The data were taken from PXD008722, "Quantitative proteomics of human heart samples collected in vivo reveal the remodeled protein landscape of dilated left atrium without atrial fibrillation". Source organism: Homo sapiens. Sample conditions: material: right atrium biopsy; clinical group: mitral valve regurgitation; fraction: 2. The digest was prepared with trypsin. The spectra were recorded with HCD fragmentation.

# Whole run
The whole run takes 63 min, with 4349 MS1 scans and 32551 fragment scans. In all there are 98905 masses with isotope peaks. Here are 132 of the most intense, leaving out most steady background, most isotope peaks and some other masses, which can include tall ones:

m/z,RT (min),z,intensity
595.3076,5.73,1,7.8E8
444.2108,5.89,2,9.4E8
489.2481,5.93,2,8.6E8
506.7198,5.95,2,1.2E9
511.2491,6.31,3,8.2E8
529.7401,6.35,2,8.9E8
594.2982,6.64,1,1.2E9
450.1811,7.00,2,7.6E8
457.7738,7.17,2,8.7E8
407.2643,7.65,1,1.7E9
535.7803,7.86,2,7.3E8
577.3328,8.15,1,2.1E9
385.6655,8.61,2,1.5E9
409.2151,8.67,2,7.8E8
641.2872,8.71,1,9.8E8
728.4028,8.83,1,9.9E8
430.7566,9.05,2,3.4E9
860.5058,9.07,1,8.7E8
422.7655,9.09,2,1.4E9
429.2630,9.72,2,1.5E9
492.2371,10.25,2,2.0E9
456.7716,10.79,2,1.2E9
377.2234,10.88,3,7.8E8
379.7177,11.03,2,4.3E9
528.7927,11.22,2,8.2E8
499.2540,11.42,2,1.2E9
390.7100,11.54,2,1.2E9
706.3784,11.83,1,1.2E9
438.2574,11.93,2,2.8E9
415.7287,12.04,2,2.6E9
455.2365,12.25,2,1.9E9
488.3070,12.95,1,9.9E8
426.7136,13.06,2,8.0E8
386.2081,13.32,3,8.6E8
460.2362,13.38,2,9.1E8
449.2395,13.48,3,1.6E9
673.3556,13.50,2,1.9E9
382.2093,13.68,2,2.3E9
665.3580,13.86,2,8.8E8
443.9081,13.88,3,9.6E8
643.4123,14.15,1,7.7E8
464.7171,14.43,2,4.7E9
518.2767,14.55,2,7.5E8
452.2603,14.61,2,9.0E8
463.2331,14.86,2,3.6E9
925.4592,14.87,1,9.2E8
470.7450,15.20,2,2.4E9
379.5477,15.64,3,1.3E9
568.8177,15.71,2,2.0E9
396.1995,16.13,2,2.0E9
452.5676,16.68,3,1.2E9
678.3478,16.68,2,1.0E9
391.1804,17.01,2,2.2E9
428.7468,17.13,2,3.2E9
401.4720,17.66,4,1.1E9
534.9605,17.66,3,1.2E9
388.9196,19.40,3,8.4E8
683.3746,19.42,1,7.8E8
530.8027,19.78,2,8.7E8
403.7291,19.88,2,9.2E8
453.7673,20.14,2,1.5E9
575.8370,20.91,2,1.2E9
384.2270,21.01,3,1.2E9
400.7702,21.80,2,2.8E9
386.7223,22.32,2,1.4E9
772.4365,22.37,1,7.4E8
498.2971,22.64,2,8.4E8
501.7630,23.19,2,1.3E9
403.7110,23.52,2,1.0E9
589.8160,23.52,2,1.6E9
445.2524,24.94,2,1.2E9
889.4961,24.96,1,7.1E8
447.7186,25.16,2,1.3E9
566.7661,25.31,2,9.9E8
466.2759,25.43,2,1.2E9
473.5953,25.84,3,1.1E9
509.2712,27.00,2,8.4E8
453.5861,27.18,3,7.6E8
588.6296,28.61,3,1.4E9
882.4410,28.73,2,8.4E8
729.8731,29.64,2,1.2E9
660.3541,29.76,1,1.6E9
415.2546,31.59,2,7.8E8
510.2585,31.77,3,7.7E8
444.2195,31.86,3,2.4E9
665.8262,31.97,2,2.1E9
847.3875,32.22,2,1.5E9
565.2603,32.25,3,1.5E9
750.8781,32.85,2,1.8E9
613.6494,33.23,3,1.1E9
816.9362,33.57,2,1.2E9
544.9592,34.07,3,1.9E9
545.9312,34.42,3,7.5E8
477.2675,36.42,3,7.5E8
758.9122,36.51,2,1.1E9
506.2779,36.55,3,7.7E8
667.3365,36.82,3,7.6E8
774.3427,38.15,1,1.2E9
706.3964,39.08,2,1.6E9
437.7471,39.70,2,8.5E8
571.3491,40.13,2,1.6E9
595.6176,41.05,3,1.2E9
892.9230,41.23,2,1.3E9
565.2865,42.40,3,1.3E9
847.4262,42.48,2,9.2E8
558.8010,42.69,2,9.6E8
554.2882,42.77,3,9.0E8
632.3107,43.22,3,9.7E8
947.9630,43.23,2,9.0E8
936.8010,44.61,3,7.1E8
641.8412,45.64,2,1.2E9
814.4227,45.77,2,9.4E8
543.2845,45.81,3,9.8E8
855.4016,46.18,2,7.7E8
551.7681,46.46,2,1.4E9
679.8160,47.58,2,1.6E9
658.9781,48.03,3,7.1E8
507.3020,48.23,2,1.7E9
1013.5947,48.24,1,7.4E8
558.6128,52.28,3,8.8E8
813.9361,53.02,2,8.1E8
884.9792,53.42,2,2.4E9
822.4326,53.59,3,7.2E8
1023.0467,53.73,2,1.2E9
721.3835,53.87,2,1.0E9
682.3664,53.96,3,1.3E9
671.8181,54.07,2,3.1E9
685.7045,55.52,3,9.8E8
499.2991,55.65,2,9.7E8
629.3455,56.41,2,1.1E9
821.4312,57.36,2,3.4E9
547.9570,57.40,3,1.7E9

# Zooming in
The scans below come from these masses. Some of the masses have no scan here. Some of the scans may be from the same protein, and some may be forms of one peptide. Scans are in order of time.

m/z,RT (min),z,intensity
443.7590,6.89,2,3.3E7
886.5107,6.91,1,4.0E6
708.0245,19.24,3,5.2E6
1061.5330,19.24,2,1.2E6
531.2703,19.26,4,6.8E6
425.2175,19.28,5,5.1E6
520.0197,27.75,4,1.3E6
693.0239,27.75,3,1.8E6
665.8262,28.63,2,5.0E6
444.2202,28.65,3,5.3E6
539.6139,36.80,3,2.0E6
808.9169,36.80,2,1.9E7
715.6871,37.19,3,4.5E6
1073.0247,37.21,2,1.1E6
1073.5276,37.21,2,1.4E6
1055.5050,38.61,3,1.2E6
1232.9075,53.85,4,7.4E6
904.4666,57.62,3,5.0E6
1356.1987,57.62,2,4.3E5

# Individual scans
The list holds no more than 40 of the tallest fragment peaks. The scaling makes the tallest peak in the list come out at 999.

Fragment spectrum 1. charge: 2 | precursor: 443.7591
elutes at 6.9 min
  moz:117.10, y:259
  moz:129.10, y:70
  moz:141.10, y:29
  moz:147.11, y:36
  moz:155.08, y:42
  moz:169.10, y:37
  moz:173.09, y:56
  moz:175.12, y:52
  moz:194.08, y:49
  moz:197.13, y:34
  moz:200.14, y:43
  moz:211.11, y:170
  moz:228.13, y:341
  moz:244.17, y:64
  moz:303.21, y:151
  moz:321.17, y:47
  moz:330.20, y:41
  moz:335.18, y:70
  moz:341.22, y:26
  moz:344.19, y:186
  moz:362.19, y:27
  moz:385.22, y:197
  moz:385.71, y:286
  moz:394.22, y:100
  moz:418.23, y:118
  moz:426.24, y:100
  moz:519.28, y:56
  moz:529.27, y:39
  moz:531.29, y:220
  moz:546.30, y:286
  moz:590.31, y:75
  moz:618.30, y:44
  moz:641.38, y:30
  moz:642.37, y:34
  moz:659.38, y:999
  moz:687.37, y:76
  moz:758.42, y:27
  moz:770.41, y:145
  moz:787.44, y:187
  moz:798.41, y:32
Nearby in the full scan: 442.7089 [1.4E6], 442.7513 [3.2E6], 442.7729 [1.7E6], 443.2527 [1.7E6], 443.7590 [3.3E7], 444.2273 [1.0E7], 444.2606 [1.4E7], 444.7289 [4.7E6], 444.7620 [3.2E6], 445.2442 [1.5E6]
Candidate: VQLQDRK
Confidence: confident
Protein: Thioredoxin reductase 2, mitochondrial (TXNRD2, Q9NNW7)
Peaks accounted for:
- 129.10: y1-H2O
- 147.11: y1
- 200.14: a2
- 211.11: b2-NH3
- 228.13: b2
- 303.21: y2
- 330.20: y5 2+
- 341.22: b3
- 362.19: b6-NH3 2+
- 385.22: y6-H2O 2+
- 385.71: y6-NH3 2+
- 394.22: y6 2+
- 529.27: y4-NH3
- 546.30: y4
- 641.38: y5-H2O
- 659.38: y5
- 770.41: y6-NH3
- 787.44: y6

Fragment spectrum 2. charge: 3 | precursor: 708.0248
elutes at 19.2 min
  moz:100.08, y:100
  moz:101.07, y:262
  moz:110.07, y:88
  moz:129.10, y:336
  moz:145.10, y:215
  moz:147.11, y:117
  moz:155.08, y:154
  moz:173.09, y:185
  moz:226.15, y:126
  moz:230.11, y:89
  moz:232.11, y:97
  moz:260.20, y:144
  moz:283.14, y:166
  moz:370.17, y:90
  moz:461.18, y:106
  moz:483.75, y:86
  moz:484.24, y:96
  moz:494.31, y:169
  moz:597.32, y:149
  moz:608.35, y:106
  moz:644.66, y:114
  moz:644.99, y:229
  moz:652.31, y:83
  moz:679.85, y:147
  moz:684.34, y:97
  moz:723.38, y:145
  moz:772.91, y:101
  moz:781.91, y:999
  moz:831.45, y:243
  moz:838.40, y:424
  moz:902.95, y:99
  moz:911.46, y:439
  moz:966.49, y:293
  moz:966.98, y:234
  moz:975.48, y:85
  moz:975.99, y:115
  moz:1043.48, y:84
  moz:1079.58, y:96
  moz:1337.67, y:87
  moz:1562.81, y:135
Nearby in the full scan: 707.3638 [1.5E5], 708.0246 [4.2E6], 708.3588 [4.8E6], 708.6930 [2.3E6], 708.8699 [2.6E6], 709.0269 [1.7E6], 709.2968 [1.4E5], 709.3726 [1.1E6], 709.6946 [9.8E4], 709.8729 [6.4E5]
Candidate: ATQC(+57.02)VPKEEIKDDNPHLK
Confidence: confident
Protein: GrpE protein homolog 1, mitochondrial (GRPEL1, Q9HAV7)
Peaks accounted for:
- 101.07: imm. Q
- 110.07: imm. H
- 129.10: y1-H2O
- 145.10: a2
- 147.11: y1
- 155.08: b2-H2O
- 173.09: b2
- 226.15: PK internal
- 230.11: TQ internal
- 260.20: y2
- 283.14: b3-H2O
- 461.18: b4
- 483.75: y8 2+
- 484.24: PKEE internal
- 494.31: y4
- 597.32: PKEEI internal
- 608.35: y5
- 684.34: y17 3+
- 723.38: y6
- 772.91: y13-H2O 2+
- 781.91: y13 2+
- 831.45: y14 2+
- 838.40: y7
- 902.95: y15-NH3 2+
- 911.46: y15 2+
- 966.49: y8
- 966.98: y16-NH3 2+
- 975.48: y16 2+
- 975.99: y16 2+ 13C
- 1043.48: b9
- 1079.58: y9
- 1337.67: y11
- 1562.81: y13

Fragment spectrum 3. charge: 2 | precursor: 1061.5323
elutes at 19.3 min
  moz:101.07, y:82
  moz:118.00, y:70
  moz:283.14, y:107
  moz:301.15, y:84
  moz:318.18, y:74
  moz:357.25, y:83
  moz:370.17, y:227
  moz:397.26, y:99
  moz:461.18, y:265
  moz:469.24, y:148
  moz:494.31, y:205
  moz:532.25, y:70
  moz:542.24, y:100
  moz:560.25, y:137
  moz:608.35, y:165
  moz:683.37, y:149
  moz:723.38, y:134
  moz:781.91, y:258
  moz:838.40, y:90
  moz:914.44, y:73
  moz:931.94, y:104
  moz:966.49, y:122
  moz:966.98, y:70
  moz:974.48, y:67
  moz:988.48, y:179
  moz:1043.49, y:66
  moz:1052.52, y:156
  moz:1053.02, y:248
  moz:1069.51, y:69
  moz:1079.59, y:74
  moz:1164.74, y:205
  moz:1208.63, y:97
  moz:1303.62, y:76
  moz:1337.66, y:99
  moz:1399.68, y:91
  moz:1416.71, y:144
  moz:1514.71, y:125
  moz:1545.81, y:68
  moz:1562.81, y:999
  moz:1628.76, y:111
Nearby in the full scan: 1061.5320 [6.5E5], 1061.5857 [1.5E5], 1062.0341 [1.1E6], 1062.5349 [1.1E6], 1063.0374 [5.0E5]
The same neutral mass as scan 2, at another charge and at about the same time. The peaks in common include that scan's y5, y6, y7, y8, y9, y11, y13 and y13 2+.
Candidate: ATQC(+57.02)VPKEEIKDDNPHLK
Confidence: confident
Protein: GrpE protein homolog 1, mitochondrial (GRPEL1, Q9HAV7)
Peaks accounted for:
- 101.07: imm. Q
- 283.14: b3-H2O
- 301.15: b3
- 397.26: y3
- 461.18: b4
- 494.31: y4
- 532.25: a5
- 542.24: b5-H2O
- 560.25: b5
- 608.35: y5
- 723.38: y6
- 781.91: y13 2+
- 838.40: y7
- 914.44: b8
- 931.94: b16 2+
- 966.49: y8
- 966.98: y16-NH3 2+
- 988.48: b17 2+
- 1043.49: b9
- 1052.52: prec-H2O 2+
- 1053.02: prec-NH3 2+
- 1079.59: y9
- 1208.63: y10
- 1337.66: y11
- 1399.68: b12
- 1514.71: b13
- 1562.81: y13
- 1628.76: b14

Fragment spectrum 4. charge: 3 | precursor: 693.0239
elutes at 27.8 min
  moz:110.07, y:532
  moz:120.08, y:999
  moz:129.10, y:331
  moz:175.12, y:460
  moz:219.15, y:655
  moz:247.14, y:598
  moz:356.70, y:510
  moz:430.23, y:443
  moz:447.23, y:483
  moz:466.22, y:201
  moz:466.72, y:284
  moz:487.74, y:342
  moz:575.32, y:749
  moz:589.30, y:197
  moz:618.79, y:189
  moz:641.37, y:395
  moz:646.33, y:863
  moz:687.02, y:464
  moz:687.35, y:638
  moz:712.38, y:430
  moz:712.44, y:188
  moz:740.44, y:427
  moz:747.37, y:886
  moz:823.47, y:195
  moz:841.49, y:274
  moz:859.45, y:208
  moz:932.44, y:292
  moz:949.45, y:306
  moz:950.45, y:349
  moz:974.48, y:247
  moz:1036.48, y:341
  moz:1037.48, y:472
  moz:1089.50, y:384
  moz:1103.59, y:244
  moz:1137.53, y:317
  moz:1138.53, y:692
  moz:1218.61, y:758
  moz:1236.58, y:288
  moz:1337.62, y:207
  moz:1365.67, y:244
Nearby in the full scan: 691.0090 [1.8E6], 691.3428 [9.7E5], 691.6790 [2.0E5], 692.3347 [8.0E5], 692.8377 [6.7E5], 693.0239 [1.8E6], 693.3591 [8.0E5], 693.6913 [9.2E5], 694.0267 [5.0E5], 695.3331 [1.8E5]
Candidate: VRGAVASVTFDDFHKNSAR
Confidence: confident
Protein: Major vault protein (MVP, Q14764)
Peaks accounted for:
- 110.07: imm. H
- 120.08: b2-NH3 2+
- 175.12: y1
- 356.70: y6 2+
- 430.23: y7 2+
- 447.23: y4
- 487.74: y8 2+
- 575.32: y5
- 618.79: y10 2+
- 641.37: b7
- 687.02: prec-H2O 3+
- 687.35: prec-NH3 3+
- 712.38: y6
- 712.44: a8
- 740.44: b8
- 823.47: b9-H2O
- 841.49: b9
- 859.45: y7
- 974.48: y8
- 1089.50: y9
- 1103.59: b11
- 1218.61: b12
- 1236.58: y10
- 1337.62: y11
- 1365.67: b13

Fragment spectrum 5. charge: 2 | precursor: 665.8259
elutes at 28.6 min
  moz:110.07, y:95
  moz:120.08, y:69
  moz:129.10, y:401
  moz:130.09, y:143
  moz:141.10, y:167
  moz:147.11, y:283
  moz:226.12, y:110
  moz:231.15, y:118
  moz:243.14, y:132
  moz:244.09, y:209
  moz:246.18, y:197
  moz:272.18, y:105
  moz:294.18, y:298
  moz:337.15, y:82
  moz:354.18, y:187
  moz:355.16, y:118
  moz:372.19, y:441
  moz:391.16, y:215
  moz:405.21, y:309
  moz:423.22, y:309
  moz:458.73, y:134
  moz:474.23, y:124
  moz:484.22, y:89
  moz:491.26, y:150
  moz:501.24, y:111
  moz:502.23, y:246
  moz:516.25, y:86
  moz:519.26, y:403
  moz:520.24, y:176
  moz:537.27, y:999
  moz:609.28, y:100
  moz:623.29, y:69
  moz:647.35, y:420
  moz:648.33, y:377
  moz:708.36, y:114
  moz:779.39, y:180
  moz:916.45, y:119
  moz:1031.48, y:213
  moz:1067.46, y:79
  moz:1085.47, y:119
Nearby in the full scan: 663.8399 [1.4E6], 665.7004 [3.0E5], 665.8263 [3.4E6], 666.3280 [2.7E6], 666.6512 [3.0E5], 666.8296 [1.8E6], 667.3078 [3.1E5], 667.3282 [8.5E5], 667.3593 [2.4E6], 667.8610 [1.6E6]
Candidate: LWDHATMTEVK
Confidence: confident
Protein: Serine-threonine kinase receptor-associated protein (STRAP, Q9Y3F4)
Peaks accounted for:
- 110.07: imm. H
- 129.10: y1-H2O
- 130.09: y1-NH3
- 147.11: y1
- 246.18: y2
- 272.18: a2
- 458.73: y8 2+
- 516.25: y9 2+
- 609.28: y10 2+
- 623.29: b5
- 708.36: y6
- 779.39: y7
- 916.45: y8
- 1031.48: y9
- 1067.46: b9-H2O
- 1085.47: b9

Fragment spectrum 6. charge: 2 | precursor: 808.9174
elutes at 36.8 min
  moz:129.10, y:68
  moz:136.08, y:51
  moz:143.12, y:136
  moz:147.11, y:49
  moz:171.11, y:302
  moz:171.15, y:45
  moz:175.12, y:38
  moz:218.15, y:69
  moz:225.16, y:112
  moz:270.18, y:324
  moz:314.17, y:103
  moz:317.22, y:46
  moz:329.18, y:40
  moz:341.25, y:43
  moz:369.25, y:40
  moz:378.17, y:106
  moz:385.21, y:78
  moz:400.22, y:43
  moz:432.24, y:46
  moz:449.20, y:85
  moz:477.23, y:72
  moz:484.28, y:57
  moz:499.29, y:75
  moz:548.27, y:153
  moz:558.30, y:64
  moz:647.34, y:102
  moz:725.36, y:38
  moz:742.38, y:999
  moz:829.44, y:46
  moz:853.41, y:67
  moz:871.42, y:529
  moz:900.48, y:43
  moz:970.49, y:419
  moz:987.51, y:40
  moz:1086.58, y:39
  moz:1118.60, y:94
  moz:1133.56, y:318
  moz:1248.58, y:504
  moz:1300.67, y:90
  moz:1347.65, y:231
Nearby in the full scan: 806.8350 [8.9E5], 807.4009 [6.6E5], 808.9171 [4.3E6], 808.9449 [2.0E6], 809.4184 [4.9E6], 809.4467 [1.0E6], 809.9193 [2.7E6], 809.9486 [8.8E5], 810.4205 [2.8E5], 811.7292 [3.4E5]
Candidate: VAVVDYVEPSPQGTR
Confidence: confident
Protein: Thioredoxin reductase 2, mitochondrial (TXNRD2, Q9NNW7)
Peaks accounted for:
- 136.08: imm. Y
- 143.12: a2
- 171.11: b2
- 175.12: y1
- 270.18: b3
- 314.17: VVD internal
- 341.25: a4
- 369.25: b4
- 378.17: VDY internal
- 385.21: AVVD internal
- 477.23: y9-NH3 2+
- 484.28: b5
- 558.30: y5
- 647.34: b6
- 725.36: y7-NH3
- 742.38: y7
- 853.41: y8-H2O
- 871.42: y8
- 970.49: y9
- 1133.56: y10
- 1248.58: y11
- 1347.65: y12

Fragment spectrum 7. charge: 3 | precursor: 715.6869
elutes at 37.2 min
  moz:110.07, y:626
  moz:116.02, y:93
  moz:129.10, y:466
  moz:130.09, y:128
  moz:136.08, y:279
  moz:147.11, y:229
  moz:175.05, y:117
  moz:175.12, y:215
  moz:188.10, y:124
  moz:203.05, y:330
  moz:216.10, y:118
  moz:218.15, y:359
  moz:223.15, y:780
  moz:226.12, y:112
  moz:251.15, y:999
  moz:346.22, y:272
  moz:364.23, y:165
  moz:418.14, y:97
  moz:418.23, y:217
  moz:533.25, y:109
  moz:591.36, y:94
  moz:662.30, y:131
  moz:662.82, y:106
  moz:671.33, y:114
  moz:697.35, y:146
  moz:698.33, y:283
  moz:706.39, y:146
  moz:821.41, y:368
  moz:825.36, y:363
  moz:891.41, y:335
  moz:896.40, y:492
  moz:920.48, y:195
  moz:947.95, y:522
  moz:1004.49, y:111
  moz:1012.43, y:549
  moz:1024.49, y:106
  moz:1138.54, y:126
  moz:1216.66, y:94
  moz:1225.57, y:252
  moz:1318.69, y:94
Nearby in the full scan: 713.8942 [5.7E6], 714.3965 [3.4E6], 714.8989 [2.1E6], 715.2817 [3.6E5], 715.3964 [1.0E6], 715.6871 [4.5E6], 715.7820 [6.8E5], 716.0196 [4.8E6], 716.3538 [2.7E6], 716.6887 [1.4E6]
Candidate: HLIGGLDDVSNKAYEDAEAK
Confidence: confident
Protein: cGMP-dependent protein kinase 1 (PRKG1, Q13976)
Peaks accounted for:
- 110.07: imm. H
- 129.10: y1-H2O
- 130.09: y1-NH3
- 136.08: imm. Y
- 147.11: y1
- 218.15: y2
- 223.15: a2
- 251.15: b2
- 346.22: b3-H2O
- 364.23: b3
- 418.23: y4
- 533.25: y5
- 591.36: b6
- 662.30: y6
- 662.82: y12 2+
- 706.39: b7
- 821.41: b8
- 825.36: y7
- 891.41: y17 2+
- 896.40: y8
- 920.48: b9
- 947.95: y18 2+
- 1004.49: y19 2+
- 1024.49: y9
- 1138.54: y10
- 1225.57: y11

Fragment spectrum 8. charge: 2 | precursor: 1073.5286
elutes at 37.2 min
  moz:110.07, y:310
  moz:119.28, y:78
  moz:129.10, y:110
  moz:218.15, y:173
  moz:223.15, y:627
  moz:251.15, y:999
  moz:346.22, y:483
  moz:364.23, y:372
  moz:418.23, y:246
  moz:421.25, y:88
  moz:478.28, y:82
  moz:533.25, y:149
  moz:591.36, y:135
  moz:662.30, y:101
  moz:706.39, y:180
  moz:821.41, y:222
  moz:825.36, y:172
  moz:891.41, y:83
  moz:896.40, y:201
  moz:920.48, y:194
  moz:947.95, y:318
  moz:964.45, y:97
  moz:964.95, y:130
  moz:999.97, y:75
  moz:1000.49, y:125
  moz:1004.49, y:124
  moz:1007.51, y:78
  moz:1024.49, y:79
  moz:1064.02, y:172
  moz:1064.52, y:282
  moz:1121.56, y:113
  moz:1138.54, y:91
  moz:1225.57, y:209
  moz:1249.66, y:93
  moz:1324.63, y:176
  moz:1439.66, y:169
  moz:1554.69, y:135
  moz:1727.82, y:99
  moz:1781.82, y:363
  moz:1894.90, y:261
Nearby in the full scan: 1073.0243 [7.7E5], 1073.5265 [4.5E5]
Candidate: HLIGGLDDVSNKAYEDAEAK selected as M+1
Confidence: confident
Protein: cGMP-dependent protein kinase 1 (PRKG1, Q13976)
Peaks accounted for:
- 110.07: imm. H
- 129.10: y1-H2O
- 218.15: y2
- 223.15: a2
- 251.15: b2
- 346.22: b3-H2O
- 364.23: b3
- 418.23: y4
- 421.25: b4
- 478.28: b5
- 533.25: y5
- 591.36: b6
- 662.30: y6
- 706.39: b7
- 821.41: b8
- 825.36: y7
- 891.41: y17 2+
- 896.40: y8
- 920.48: b9
- 947.95: y18 2+
- 964.45: b18 2+
- 964.95: b18 2+ 13C
- 999.97: b19 2+
- 1004.49: y19 2+
- 1007.51: b10
- 1024.49: y9
- 1064.02: prec-H2O 2+
- 1064.52: prec-NH3 2+
- 1121.56: b11
- 1138.54: y10
- 1225.57: y11
- 1249.66: b12
- 1324.63: y12
- 1439.66: y13
- 1554.69: y14
- 1727.82: b16
- 1781.82: y17
- 1894.90: y18

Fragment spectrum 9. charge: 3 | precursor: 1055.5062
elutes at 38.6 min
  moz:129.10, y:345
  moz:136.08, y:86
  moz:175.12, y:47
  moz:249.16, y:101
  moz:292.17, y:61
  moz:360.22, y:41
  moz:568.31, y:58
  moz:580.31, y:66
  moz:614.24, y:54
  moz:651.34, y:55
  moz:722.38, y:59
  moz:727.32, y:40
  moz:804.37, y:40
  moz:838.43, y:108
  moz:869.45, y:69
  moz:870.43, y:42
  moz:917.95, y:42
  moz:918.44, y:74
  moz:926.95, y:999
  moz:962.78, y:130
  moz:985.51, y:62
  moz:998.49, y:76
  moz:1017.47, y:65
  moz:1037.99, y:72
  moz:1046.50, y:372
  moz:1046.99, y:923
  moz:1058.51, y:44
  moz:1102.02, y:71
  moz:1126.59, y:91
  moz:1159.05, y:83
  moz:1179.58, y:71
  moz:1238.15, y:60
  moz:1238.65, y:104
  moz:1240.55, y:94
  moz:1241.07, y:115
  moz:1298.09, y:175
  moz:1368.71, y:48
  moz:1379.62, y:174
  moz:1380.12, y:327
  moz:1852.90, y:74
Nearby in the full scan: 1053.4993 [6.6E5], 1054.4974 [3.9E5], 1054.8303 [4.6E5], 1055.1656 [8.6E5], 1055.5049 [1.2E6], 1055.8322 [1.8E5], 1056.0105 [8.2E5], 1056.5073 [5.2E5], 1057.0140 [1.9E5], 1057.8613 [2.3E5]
Candidate: LYKYDYN(+0.98)SGEELESYKGHFGPIHC(+57.02)VR selected as M+2
Confidence: probable
Protein: Serine-threonine kinase receptor-associated protein (STRAP, Q9Y3F4)
Peaks accounted for:
- 136.08: imm. Y
- 175.12: y1
- 249.16: a2
- 568.31: b4
- 838.43: y7
- 962.78: y24 3+
- 985.51: y8
- 1159.05: y20 2+
- 1179.58: y10
- 1240.55: y21 2+
- 1298.09: y22 2+
- 1379.62: y23 2+
- 1380.12: y23 2+ 13C

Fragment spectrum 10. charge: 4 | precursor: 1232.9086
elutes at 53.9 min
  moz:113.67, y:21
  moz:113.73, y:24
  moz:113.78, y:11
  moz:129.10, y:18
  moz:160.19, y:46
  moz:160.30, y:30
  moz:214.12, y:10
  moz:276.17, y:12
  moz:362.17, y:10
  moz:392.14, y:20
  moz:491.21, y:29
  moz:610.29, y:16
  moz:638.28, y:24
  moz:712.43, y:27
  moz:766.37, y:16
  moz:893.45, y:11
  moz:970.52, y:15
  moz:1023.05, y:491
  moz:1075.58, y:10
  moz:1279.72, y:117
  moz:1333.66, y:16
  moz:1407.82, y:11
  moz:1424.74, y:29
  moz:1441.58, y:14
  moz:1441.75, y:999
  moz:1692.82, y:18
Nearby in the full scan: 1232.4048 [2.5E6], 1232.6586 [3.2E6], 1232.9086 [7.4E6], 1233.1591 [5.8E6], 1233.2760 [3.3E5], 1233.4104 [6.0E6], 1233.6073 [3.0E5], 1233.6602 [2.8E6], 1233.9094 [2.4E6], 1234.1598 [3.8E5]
Candidate: no reliable match

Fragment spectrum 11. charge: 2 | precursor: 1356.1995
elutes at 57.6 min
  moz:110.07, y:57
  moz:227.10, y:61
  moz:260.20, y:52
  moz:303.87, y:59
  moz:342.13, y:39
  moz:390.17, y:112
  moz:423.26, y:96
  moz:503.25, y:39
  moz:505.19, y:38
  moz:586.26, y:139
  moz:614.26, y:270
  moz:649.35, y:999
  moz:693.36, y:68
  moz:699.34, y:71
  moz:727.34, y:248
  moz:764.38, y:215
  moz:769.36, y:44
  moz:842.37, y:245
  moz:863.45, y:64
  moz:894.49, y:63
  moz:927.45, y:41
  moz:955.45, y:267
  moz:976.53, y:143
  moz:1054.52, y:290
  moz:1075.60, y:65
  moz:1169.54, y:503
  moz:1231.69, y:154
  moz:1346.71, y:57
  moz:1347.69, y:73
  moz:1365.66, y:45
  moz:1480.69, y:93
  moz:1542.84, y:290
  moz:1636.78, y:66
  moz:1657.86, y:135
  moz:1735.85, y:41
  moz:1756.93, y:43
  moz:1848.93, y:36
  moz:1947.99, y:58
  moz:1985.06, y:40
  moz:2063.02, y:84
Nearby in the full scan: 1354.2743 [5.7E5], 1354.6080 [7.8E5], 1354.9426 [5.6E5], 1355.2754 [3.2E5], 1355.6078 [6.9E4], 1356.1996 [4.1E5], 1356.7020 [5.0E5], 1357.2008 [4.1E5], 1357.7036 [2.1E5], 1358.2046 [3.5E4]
Candidate: DFVDHIDLVDPVDGVVLVDPEYLK
Confidence: confident
Protein: Beta-arrestin-1 (ARRB1, P49407)
Peaks accounted for:
- 110.07: imm. H
- 227.10: PE internal
- 260.20: y2
- 342.13: DPE internal
- 390.17: PEY internal
- 423.26: y3
- 503.25: PEYL internal
- 505.19: DPEY internal
- 586.26: a5
- 614.26: b5
- 649.35: y5
- 699.34: a6
- 727.34: b6
- 764.38: y6
- 769.36: b14 2+
- 842.37: b7
- 863.45: y7
- 927.45: a8
- 955.45: b8
- 976.53: y8
- 1054.52: b9
- 1075.60: y9
- 1169.54: b10
- 1231.69: y11
- 1346.71: y12
- 1365.66: b12
- 1480.69: b13
- 1542.84: y14
- 1636.78: b15
- 1657.86: y15
- 1735.85: b16
- 1756.93: y16
- 1848.93: b17
- 1947.99: b18
- 1985.06: y18
- 2063.02: b19

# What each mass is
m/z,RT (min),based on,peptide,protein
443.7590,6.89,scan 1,VQLQDRK,TXNRD2
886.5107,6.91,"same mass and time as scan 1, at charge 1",VQLQDRK,TXNRD2
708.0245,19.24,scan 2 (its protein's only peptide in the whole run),ATQC(+57.02)VPKEEIKDDNPHLK,GRPEL1 (rests on one peptide)
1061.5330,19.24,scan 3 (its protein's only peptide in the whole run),ATQC(+57.02)VPKEEIKDDNPHLK,GRPEL1 (rests on one peptide)
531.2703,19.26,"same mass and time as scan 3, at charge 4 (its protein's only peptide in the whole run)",ATQC(+57.02)VPKEEIKDDNPHLK,GRPEL1 (rests on one peptide)
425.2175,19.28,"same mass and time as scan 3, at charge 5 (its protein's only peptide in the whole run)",ATQC(+57.02)VPKEEIKDDNPHLK,GRPEL1 (rests on one peptide)
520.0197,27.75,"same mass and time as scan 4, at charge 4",VRGAVASVTFDDFHKNSAR,MVP
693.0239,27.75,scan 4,VRGAVASVTFDDFHKNSAR,MVP
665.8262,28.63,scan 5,LWDHATMTEVK,STRAP
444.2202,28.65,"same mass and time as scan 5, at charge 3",LWDHATMTEVK,STRAP
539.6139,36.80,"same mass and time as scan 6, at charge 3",VAVVDYVEPSPQGTR,TXNRD2
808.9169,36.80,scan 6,VAVVDYVEPSPQGTR,TXNRD2
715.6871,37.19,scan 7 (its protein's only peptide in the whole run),HLIGGLDDVSNKAYEDAEAK,PRKG1 (rests on one peptide)
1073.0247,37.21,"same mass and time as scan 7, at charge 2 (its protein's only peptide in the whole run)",HLIGGLDDVSNKAYEDAEAK,PRKG1 (rests on one peptide)
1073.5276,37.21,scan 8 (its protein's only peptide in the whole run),HLIGGLDDVSNKAYEDAEAK selected as M+1,PRKG1 (rests on one peptide)
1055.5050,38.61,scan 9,LYKYDYN(+0.98)SGEELESYKGHFGPIHC(+57.02)VR selected as M+2,STRAP
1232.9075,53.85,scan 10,unassigned,-
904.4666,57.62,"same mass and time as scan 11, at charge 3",DFVDHIDLVDPVDGVVLVDPEYLK,ARRB1
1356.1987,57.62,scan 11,DFVDHIDLVDPVDGVVLVDPEYLK,ARRB1

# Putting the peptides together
- Scans 1 and 6: 2 peptides of Thioredoxin reductase 2, mitochondrial (TXNRD2, Q9NNW7). These scans cover residues 65-79 and 145-151 of its 524 residues.
- Scans 5 and 9: 2 peptides of Serine-threonine kinase receptor-associated protein (STRAP, Q9Y3F4). These scans cover residues 168-178 and 247-272 of its 350 residues.